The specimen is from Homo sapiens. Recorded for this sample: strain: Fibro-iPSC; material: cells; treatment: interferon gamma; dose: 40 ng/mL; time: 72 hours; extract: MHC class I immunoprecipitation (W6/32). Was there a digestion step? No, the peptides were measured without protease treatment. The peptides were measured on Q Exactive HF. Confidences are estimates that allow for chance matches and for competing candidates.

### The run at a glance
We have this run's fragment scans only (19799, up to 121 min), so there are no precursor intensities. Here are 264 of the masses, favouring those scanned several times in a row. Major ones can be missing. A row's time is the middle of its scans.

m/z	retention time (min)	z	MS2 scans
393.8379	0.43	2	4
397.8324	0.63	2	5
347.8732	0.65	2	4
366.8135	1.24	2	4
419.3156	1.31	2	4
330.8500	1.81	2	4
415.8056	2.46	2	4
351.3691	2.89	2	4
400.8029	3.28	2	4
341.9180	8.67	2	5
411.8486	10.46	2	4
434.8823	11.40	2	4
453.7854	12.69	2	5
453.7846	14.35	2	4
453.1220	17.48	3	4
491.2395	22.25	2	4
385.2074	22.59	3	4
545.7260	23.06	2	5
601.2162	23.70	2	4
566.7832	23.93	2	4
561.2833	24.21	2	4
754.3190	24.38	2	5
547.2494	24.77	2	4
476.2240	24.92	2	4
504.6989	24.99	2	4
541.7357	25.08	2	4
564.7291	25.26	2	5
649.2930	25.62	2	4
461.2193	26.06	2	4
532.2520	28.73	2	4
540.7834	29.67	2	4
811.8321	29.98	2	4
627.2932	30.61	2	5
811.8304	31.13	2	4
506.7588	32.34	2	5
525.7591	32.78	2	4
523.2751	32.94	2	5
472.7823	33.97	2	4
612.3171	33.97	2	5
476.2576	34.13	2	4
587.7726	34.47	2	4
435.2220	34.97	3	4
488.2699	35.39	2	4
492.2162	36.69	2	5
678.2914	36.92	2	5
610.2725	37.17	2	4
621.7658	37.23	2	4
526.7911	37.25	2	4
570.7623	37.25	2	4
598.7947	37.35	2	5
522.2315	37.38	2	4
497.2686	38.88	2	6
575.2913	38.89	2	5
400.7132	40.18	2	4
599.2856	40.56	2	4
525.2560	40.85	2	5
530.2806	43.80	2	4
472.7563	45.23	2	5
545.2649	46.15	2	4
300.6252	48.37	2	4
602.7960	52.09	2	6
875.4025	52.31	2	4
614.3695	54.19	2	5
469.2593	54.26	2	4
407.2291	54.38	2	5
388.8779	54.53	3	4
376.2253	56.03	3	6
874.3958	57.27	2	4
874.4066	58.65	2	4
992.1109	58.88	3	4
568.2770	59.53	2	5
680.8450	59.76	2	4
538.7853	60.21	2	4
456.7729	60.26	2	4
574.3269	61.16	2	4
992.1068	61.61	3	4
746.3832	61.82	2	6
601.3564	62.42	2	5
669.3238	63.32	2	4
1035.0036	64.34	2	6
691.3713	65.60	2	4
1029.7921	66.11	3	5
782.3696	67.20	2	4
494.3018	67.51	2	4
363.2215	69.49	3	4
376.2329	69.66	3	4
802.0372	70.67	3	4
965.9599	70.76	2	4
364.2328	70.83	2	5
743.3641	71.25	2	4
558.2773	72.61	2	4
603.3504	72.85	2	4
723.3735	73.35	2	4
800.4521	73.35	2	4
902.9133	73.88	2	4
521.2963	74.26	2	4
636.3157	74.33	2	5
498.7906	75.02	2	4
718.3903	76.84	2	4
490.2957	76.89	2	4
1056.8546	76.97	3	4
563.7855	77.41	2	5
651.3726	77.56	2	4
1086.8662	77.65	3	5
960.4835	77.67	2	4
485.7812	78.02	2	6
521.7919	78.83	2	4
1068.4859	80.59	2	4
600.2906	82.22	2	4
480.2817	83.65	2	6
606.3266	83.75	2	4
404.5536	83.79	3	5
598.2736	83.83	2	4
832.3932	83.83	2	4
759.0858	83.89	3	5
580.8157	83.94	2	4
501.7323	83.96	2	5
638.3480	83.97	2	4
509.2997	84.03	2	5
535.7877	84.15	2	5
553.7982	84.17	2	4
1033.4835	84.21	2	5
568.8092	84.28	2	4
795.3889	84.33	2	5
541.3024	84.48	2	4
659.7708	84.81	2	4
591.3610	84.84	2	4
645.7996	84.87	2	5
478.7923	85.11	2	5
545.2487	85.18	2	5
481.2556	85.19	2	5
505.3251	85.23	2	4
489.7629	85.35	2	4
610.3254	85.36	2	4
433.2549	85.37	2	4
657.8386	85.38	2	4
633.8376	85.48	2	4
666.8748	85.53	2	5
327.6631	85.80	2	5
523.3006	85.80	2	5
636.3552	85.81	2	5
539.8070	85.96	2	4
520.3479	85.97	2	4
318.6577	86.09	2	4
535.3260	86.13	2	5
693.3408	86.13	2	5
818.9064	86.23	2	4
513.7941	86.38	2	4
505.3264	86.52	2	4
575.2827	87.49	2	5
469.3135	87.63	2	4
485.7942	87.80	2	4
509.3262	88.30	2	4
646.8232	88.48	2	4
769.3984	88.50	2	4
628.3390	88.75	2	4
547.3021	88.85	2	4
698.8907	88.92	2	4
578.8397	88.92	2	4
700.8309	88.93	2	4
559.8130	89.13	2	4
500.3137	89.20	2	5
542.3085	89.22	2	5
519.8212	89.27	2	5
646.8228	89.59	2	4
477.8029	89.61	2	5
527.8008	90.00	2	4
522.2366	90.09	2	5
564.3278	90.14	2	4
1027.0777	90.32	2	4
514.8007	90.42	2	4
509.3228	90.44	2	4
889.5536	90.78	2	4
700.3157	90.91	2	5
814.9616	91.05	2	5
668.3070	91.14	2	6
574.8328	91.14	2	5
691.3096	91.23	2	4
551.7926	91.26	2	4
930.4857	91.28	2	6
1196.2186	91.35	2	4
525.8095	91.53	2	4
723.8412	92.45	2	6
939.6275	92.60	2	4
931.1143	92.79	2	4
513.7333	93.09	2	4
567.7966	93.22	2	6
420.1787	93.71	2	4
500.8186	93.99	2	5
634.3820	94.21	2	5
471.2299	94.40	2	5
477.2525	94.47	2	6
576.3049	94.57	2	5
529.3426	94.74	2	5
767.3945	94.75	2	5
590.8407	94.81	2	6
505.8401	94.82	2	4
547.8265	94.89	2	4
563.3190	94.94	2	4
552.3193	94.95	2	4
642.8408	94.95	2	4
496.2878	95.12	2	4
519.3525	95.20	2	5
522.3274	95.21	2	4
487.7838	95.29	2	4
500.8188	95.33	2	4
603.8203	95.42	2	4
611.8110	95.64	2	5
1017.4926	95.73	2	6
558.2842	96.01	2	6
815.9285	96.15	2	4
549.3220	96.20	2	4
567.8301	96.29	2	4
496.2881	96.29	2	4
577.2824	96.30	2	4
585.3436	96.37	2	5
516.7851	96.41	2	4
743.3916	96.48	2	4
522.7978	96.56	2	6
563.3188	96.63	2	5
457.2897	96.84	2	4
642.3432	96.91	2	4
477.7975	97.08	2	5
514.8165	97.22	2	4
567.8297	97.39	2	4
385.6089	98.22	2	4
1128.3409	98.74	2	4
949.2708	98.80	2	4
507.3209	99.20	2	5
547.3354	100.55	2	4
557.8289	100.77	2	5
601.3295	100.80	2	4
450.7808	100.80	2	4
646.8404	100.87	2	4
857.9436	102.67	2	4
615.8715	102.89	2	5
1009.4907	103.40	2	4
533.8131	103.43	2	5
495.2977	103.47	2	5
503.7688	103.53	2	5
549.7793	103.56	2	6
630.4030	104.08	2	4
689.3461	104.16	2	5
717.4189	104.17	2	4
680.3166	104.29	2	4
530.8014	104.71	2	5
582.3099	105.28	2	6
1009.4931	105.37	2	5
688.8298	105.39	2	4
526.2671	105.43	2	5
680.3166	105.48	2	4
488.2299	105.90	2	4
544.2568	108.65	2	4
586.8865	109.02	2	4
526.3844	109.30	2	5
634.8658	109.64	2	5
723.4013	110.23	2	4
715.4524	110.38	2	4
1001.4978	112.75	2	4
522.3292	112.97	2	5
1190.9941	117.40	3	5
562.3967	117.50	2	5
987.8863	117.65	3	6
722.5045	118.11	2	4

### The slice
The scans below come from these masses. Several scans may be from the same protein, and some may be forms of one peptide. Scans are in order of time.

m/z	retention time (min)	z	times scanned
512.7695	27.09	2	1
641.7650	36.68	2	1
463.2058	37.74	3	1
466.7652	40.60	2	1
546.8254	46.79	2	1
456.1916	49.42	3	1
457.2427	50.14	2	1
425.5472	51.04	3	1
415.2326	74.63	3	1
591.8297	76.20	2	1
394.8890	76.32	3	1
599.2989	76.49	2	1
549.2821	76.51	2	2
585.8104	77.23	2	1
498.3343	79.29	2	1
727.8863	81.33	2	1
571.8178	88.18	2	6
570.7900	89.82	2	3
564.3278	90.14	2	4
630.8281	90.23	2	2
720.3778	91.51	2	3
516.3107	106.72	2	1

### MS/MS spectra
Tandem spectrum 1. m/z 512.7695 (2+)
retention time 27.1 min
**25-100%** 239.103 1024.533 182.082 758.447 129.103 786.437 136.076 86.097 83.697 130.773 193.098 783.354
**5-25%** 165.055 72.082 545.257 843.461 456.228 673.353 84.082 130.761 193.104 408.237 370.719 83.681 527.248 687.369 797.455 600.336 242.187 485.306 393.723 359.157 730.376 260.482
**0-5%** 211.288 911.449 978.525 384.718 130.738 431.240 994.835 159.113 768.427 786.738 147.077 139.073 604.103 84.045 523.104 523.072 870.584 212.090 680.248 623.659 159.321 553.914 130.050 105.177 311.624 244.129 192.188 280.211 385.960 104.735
Peak assignments:
239.103  y2
1024.533  p
182.082  y1
758.447  a7
786.437  b7
136.076  imm(Y)
86.097  imm(L/I)
783.354  y7
72.082  imm(V)
843.461  b8
456.228  y8 2+
84.082  imm(K-NH3)
687.369  b6
600.336  b5
242.187  b2
485.306  b4
393.723  b7 2+
359.157  internal KDD
911.449  y8
384.718  b7-H2O 2+
768.427  b7-H2O
244.129  internal KD
Candidate: LKKDDSVGY, 0.99

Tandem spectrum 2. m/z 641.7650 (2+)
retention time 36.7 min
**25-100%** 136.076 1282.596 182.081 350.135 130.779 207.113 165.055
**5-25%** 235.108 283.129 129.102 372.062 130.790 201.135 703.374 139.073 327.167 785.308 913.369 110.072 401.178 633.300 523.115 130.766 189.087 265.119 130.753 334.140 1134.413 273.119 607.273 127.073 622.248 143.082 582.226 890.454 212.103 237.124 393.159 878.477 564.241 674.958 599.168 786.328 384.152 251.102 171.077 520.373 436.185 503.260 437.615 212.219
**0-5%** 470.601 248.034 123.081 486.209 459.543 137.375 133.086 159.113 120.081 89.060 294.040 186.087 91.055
Peak assignments:
136.076  imm(Y)
182.081  y1
350.135  b3
207.113  a2
235.108  b2
283.129  y2
785.308  b7
913.369  b8
401.178  internal SGQQ
265.119  y2-H2O
273.119  internal SGQ
582.226  b5-H2O
436.185  internal YSGQ
Candidate: YADYSGQQSTY, 0.99

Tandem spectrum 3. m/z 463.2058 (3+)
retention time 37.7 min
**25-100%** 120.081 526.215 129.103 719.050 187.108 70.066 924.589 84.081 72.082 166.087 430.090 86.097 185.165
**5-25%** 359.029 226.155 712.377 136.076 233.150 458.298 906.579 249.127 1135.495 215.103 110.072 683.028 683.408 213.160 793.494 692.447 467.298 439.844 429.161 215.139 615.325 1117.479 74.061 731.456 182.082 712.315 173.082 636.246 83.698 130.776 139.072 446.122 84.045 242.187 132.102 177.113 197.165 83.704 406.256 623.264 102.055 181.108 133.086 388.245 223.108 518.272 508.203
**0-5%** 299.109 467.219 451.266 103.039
Peak assignments:
120.081  imm(F)
84.081  imm(K-NH3)
166.087  y1
1135.495  b9
110.072  imm(H)
1117.479  b9-H2O
84.045  imm(E-H2O)
102.055  imm(E)
467.219  b7 2+
Candidate: KQHSWHESDSF, 0.90
Likely interfering peptide: KLGPAPKTL (2+), giving y1 132.102, y2 233.150, b2 242.187, y4 458.298, b5 467.298, y7 683.408, b7 692.447, b8 793.494

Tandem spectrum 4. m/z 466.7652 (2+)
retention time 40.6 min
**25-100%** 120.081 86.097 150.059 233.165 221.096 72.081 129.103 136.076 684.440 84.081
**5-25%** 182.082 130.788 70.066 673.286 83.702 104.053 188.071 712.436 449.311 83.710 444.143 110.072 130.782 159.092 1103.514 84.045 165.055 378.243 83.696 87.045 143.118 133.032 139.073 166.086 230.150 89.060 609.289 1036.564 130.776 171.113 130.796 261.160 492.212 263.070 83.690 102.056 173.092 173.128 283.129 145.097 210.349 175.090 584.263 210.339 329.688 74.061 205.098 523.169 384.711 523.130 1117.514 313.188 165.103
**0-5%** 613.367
Peak assignments:
86.097  imm(L/I)
150.059  y1
221.096  y2
72.081  imm(V)
684.440  a7
84.081  imm(K-NH3)
104.053  imm(M)
712.436  b7
613.367  b6
Candidate: KKADIGVAM, 0.90

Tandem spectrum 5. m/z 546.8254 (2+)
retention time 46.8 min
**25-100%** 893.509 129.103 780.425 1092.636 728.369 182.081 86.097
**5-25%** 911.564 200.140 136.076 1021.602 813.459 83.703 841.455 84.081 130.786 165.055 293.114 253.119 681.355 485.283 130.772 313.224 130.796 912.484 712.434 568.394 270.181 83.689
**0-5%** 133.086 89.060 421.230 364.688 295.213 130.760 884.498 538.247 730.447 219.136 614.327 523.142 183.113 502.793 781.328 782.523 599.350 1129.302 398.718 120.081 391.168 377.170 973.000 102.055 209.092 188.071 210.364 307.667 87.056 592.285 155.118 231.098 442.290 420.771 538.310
Peak assignments:
893.509  y7
780.425  y6
1092.636  p
182.081  y1
86.097  imm(L/I)
911.564  b8
200.140  b2
136.076  imm(Y)
1021.602  y8
84.081  imm(K-NH3)
293.114  y2-H2O
681.355  y5
313.224  b3
568.394  b5
295.213  b3-H2O
183.113  b2-NH3
502.793  y8-NH3 2+
782.523  b7
102.055  imm(E)
231.098  internal TE
538.310  p-NH3 2+
Candidate: AKIVRLTEY, 0.99

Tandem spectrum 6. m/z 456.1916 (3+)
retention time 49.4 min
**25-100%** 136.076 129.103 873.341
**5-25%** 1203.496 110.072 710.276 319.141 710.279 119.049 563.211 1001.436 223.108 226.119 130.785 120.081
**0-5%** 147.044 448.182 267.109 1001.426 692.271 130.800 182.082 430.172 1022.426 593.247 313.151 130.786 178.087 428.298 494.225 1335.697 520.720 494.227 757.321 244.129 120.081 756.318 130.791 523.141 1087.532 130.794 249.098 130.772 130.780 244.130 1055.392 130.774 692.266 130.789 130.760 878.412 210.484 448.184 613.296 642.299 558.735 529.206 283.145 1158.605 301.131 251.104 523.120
Peak assignments:
136.076  imm(Y)
873.341  y6
1203.496  y9
110.072  imm(H)
319.141  y2
710.279  y5
563.211  y4
1001.436  y7
223.108  a2
448.182  y3
267.109  internal EH
182.082  y1
430.172  y3-H2O
593.247  b9 2+
494.225  b4
120.081  imm(F)
249.098  internal EH-H2O
244.130  internal DK
692.266  y5-H2O
558.735  y8 2+
529.206  internal FDEH
301.131  y2-H2O
251.104  b2
Candidate: YSDKYFDEHY, 0.99

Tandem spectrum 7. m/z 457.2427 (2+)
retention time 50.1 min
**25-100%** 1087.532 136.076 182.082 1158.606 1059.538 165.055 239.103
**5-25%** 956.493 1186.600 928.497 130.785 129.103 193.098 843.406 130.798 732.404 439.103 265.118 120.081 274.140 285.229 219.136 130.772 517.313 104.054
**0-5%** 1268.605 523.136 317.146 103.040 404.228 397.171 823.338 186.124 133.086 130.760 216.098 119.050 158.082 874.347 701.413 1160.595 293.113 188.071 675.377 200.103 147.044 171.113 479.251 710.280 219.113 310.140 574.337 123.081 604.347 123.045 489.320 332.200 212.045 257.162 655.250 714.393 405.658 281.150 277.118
Peak assignments:
136.076  imm(Y)
182.082  y1
239.103  y2
732.404  b8
120.081  imm(F)
517.313  b5
404.228  b4
397.171  y4
186.124  b2
216.098  internal SAG
675.377  b7
310.140  y3
604.347  b6
489.320  a5
332.200  internal AFI
257.162  b3
714.393  b8-H2O
Candidate: GKAFISAGY, 0.99

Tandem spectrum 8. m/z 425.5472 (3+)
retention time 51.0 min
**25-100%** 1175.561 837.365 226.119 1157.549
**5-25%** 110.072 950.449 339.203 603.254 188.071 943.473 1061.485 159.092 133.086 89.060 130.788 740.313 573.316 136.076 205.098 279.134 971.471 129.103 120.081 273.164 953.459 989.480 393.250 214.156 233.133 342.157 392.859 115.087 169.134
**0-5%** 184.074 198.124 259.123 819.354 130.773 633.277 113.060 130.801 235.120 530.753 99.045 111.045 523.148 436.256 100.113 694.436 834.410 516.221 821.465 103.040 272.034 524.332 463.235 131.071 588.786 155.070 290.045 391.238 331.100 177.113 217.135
Peak assignments:
1175.561  y10
837.365  y7
226.119  internal PQ
1157.549  y10-H2O
110.072  imm(H)
950.449  y8
339.203  internal PQL
603.254  y5
1061.485  y9-NH3
159.092  imm(W)
740.313  y6
573.316  internal PQLPH
205.098  y1
342.157  y2
169.134  a2
198.124  internal PQ-CO
819.354  y7-H2O
633.277  internal PHSSSH
235.120  internal PH
530.753  y9-H2O 2+
436.256  internal PQLP
516.221  y4
Candidate: VPQLPHSSSHW, 0.99

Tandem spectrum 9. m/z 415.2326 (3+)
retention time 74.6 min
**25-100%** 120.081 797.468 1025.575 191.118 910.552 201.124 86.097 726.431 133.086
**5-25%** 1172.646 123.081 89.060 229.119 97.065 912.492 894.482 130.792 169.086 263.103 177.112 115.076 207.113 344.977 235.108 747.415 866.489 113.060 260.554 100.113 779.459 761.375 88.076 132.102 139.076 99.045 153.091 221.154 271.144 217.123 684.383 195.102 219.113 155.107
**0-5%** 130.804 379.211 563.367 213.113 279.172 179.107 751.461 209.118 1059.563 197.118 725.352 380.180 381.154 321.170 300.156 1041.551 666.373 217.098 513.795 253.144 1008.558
Peak assignments:
120.081  imm(F)
797.468  y6
1025.575  y8
191.118  a2
910.552  y7
201.124  internal DL-CO
86.097  imm(L/I)
726.431  y5
1172.646  y9
229.119  internal DL
263.103  internal FD
207.113  internal AY-CO
235.108  internal AY
132.102  y1
219.113  b2
563.367  y4
279.172  y2
300.156  internal DLA
1008.558  y8-NH3
Candidate: AFDLAYRKFL, 0.99

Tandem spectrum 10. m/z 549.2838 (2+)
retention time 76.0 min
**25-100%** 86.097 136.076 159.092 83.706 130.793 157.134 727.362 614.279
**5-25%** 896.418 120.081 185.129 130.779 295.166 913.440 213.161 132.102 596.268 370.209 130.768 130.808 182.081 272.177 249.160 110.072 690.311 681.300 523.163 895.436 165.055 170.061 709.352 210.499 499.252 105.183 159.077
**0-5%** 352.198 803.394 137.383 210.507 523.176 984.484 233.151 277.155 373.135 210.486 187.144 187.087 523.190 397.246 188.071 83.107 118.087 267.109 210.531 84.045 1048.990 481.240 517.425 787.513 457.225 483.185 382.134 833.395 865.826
Peak assignments:
86.097  imm(L/I)
159.092  imm(W)
157.134  a2
727.362  y6
614.279  y5
185.129  b2
913.440  y7
132.102  y1
596.268  y5-H2O
370.209  y3
110.072  imm(H)
895.436  y7-H2O
709.352  y6-H2O
499.252  y4
352.198  y3-H2O
984.484  y8
233.151  y2
267.109  internal EH
84.045  imm(E-H2O)
481.240  y4-H2O
457.225  y7 2+
483.185  internal DEHT
382.134  internal DEH
Candidate: LAWLDEHTL, 0.99

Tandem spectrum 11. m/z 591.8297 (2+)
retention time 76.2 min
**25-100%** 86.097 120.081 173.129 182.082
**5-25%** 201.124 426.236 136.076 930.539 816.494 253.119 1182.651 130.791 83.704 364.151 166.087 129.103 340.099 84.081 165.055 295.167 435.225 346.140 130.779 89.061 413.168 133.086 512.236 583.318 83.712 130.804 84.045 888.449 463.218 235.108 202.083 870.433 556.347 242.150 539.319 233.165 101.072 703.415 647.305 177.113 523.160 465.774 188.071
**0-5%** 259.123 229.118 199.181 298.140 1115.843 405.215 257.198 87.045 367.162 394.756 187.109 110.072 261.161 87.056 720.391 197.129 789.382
Peak assignments:
86.097  imm(L/I)
120.081  imm(F)
930.539  b8
816.494  b7
253.119  y2
1182.651  p
166.087  y1
84.081  imm(K-NH3)
583.318  p-NH3 2+
463.218  y4-NH3
235.108  y2-H2O
556.347  b5
539.319  b5-NH3
703.415  b6
465.774  b8 2+
257.198  b2
367.162  y3
87.056  imm(N)
Candidate: KKIADFLNSF, 0.99

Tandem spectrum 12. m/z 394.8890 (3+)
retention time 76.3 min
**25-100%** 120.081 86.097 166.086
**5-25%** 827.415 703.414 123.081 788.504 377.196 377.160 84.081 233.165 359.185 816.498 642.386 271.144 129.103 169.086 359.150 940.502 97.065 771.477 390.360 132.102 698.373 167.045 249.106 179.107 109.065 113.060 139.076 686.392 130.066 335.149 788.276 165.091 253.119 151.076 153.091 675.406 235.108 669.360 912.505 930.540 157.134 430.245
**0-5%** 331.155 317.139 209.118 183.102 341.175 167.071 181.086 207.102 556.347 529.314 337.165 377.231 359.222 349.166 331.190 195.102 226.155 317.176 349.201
Same neutral mass as scan 11, in a different charge state and at about the same time. Shared peaks include that scan's b5, b6, b7, b8, y1 and y2.
Peak assignments:
120.081  imm(F)
86.097  imm(L/I)
166.086  y1
703.414  b6
788.504  a7
84.081  imm(K-NH3)
816.498  b7
129.103  b2 2+
686.392  b6-NH3
253.119  y2
235.108  y2-H2O
930.540  b8
556.347  b5
Candidate: KKIADFLNSF, 0.99

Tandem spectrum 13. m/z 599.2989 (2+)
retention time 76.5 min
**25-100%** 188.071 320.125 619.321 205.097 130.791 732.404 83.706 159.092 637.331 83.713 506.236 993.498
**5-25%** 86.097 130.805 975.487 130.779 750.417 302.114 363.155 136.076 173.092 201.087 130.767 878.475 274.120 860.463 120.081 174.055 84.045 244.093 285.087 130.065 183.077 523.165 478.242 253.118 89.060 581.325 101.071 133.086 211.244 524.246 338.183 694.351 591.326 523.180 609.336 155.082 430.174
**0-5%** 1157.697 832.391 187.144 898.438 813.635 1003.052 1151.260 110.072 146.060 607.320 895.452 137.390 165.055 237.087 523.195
Peak assignments:
320.125  y2
619.321  b6-H2O
205.097  y1
732.404  b7-H2O
159.092  imm(W)
637.331  b6
506.236  b5-H2O
993.498  b9
86.097  imm(L/I)
975.487  b9-H2O
750.417  b7
302.114  y2-H2O
173.092  a2
201.087  b2
878.475  b8
860.463  b8-H2O
84.045  imm(E-H2O)
244.093  internal QD
183.077  b2-H2O
101.071  imm(Q)
524.246  b5
338.183  internal SHL
609.336  a6
430.174  y3-H2O
898.438  y7
110.072  imm(H)
Candidate: EAVSHLLQDW, 0.99

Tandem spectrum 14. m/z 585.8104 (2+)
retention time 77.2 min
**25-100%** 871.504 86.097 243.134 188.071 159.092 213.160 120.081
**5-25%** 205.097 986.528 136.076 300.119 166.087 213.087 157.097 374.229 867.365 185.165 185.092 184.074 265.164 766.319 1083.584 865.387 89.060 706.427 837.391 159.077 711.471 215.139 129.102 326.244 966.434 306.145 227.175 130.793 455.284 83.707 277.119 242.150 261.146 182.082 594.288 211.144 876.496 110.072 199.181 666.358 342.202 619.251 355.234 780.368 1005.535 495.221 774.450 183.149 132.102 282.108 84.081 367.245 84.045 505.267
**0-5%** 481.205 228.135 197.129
Peak assignments:
871.504  y7
86.097  imm(L/I)
120.081  imm(F)
986.528  y8
300.119  b3
166.087  y1
157.097  a2
185.092  b2
1083.584  y9
706.427  internal PLRPLE
277.119  y2-H2O
876.496  b8
666.358  b6
1005.535  b9
774.450  y6
282.108  b3-H2O
367.245  internal PLR
84.045  imm(E-H2O)
505.267  y4
Candidate: SPDPLRPLEF, 0.99

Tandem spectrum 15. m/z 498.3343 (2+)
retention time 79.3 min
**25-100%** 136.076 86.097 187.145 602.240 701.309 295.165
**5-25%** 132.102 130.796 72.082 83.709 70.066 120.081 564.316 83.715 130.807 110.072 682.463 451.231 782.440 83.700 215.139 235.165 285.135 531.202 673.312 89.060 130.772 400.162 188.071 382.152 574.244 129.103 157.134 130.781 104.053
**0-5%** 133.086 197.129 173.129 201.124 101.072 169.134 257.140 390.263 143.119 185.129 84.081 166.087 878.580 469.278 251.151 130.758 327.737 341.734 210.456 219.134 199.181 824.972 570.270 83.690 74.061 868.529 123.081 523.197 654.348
Peak assignments:
86.097  imm(L/I)
72.082  imm(V)
70.066  imm(P)
682.463  b6
215.139  y2
197.129  y2-H2O
173.129  a2
201.124  b2
878.580  b8
341.734  b6 2+
Candidate: SLLVRLVPV, 0.75 or SLIRIVPVV, 0.05

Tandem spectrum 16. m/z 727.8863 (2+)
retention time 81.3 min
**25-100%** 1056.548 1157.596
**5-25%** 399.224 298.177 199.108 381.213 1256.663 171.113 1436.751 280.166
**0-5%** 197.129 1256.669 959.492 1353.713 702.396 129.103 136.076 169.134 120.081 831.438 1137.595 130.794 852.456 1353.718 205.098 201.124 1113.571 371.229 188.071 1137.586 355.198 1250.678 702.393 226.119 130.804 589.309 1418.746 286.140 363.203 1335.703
Peak assignments:
1056.548  y8
1157.596  y9
399.224  b4
298.177  b3
199.108  b2
381.213  b4-H2O
1256.663  y10
171.113  a2
280.166  b3-H2O
197.129  internal PV
959.492  y7
169.134  internal PV-CO
831.438  y6
1353.718  y11
205.098  y1
201.124  internal VT
371.229  a4
1137.586  b10
1250.678  b11
702.393  y5
226.119  internal PQ
589.309  y4
1335.703  y11-H2O
Candidate: TPVTPQELRDLW, 0.99

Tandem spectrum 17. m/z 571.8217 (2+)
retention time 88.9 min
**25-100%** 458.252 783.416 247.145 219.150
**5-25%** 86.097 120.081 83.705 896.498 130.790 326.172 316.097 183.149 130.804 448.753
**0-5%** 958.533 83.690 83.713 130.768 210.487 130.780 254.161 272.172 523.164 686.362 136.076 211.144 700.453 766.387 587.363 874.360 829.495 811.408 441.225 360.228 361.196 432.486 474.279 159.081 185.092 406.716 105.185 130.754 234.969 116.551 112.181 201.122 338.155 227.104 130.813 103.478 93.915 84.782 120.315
Peak assignments:
458.252  y3
783.416  y6
247.145  b2
219.150  a2
86.097  imm(L/I)
120.081  imm(F)
896.498  y7
326.172  internal PLD
183.149  internal IP-CO
448.753  y7 2+
254.161  internal PR
686.362  y5
211.144  internal IP
766.387  y6-NH3
441.225  y3-NH3
360.228  b3
361.196  y2
Candidate: FVIPLDPRW, 0.99

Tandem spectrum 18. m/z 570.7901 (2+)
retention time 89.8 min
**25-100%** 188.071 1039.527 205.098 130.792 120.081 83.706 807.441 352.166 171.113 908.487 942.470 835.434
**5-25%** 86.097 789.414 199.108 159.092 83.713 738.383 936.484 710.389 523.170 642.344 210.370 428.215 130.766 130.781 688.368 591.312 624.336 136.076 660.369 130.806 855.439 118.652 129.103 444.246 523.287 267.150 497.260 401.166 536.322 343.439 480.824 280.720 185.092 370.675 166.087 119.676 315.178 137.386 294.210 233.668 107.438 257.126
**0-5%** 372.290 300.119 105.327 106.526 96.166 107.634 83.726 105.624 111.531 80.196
Peak assignments:
1039.527  y8
205.098  y1
120.081  imm(F)
352.166  y2
171.113  a2
908.487  a8
942.470  y7
86.097  imm(L/I)
789.414  b7
199.108  b2
159.092  imm(W)
936.484  b8
642.344  b6
428.215  internal PSDK
688.368  internal PSDKLF
624.336  b6-H2O
855.439  y6
444.246  internal SDKL
401.166  b4
536.322  internal KLFF
185.092  internal PS
300.119  internal PSD
Candidate: TPSDKLFFW, 0.99

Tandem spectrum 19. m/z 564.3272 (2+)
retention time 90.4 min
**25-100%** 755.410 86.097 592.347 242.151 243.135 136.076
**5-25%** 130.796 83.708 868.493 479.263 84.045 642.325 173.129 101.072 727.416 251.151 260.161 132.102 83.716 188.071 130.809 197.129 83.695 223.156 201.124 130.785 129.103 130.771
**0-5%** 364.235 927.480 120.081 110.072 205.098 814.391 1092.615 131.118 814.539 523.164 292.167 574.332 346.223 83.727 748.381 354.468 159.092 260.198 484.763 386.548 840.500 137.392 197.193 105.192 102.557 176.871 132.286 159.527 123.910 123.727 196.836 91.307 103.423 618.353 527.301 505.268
Peak assignments:
755.410  b6
86.097  imm(L/I)
592.347  b5
242.151  y2-H2O
243.135  y2-NH3
136.076  imm(Y)
868.493  b7
479.263  b4
84.045  imm(Q-NH3)
101.072  imm(Q)
727.416  a6
251.151  b2
260.161  y2
132.102  y1
223.156  a2
364.235  b3
110.072  imm(H)
574.332  b5-H2O
346.223  b3-H2O
840.500  a7
505.268  internal LDIY
Candidate: HLLDIYIQL, 0.99

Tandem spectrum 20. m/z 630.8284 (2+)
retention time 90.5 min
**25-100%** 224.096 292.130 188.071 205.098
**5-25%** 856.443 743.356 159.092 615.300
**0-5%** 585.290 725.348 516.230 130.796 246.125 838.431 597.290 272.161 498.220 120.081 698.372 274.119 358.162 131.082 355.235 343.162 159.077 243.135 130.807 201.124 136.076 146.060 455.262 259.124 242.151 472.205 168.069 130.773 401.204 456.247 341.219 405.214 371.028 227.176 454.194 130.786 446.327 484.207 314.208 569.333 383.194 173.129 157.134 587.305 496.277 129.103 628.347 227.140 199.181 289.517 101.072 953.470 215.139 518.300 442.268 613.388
Peak assignments:
292.130  y2
205.098  y1
856.443  b8
743.356  b7
159.092  imm(W)
615.300  b6
725.348  b7-H2O
516.230  b5
838.431  b8-H2O
597.290  b6-H2O
272.161  b3
498.220  b5-H2O
274.119  y2-H2O
358.162  internal IED
131.082  a2
355.235  internal QLL
343.162  internal DVQ
159.077  b2
243.135  internal IE
201.124  internal LS
242.151  internal QL
472.205  internal EDVQ
401.204  b4
456.247  internal DVQL
341.219  internal VQL
405.214  y3
227.176  internal LL
314.208  internal LLS
383.194  b4-H2O
173.129  internal LS-CO
587.305  a6
628.347  y5-H2O
199.181  internal LL-CO
101.072  imm(Q)
215.139  internal IE-CO
518.300  y4
442.268  internal QLLS
Candidate: SAIEDVQLLSW, 0.99

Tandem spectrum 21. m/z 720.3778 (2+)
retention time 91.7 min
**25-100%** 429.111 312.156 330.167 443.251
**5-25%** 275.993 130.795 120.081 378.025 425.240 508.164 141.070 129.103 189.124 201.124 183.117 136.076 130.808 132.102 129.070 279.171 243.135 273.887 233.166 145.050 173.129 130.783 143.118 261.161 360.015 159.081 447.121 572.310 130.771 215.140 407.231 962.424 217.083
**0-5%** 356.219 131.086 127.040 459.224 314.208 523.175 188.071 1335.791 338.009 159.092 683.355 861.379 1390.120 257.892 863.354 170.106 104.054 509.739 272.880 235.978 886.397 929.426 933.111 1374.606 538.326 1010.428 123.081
Peak assignments:
443.251  b4
120.081  imm(F)
425.240  b4-H2O
189.124  y2
201.124  b2
132.102  y1
173.129  a2
572.310  b5-H2O
459.224  y5-H2O
314.208  b3
104.054  imm(M)
Candidate: SLLEFLM(ox)ISNSGL, 0.80

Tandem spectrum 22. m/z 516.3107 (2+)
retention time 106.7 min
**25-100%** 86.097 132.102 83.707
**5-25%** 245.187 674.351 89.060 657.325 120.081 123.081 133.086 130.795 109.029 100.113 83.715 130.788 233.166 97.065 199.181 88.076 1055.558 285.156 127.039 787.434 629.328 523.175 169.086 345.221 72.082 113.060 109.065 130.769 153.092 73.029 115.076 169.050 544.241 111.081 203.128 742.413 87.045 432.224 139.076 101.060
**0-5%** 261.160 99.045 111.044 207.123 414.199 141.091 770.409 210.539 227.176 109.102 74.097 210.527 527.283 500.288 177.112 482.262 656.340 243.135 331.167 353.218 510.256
Peak assignments:
86.097  imm(L/I)
132.102  y1
245.187  y2
674.351  b6
657.325  b6-NH3
120.081  imm(F)
233.166  a2
285.156  internal LNG
787.434  b7
432.224  b4
261.160  b2
414.199  internal NGLE
770.409  b7-NH3
227.176  y2-H2O
656.340  b6-H2O
243.135  internal LE
Candidate: FLNGLEILL, 0.99

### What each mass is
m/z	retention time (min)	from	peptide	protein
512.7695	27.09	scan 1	LKKDDSVGY	EMC1
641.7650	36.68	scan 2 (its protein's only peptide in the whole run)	YADYSGQQSTY	HNRNPDL (rests on one peptide)
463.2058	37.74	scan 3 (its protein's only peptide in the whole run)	KQHSWHESDSF	GPATCH2L (rests on one peptide)
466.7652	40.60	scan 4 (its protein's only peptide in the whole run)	KKADIGVAM	ATP1A1 (or a close relative) (rests on one peptide)
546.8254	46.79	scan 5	AKIVRLTEY	MDN1
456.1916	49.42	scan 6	YSDKYFDEHY	CKS2
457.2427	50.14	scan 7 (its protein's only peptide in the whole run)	GKAFISAGY	ZNF101 (rests on one peptide)
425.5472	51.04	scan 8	VPQLPHSSSHW	PMEL
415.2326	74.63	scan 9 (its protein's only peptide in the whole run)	AFDLAYRKFL	GULP1 (rests on one peptide)
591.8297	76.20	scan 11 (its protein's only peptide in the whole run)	KKIADFLNSF	BRK1 (rests on one peptide)
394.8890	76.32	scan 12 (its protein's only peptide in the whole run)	KKIADFLNSF	BRK1 (rests on one peptide)
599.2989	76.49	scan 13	EAVSHLLQDW	MDN1
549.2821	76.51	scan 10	LAWLDEHTL	WDR1
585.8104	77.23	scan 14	SPDPLRPLEF	FLYWCH1
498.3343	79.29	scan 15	SLLVRLVPV (uncertain)	MDN1, if the peptide is right
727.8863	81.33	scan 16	TPVTPQELRDLW	MDN1
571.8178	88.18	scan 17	FVIPLDPRW	MDN1
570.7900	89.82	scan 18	TPSDKLFFW	ACO1
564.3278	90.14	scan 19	HLLDIYIQL	MDN1
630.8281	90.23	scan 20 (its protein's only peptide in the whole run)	SAIEDVQLLSW	CMIP (rests on one peptide)
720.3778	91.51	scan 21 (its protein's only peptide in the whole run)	SLLEFLM(ox)ISNSGL (uncertain)	OR4D1, if the peptide is right (rests on one peptide)
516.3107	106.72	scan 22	FLNGLEILL	MDN1

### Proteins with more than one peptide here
- Scans 5, 13, 16, 17, 19 and 22: 6 peptides of Midasin (MDN1, Q9NU22). These scans cover residues 498-506, 1673-1681, 2591-2599, 2981-2992, 3736-3745 and 3773-3781 of its 5596 residues. Scan 15 may belong here too.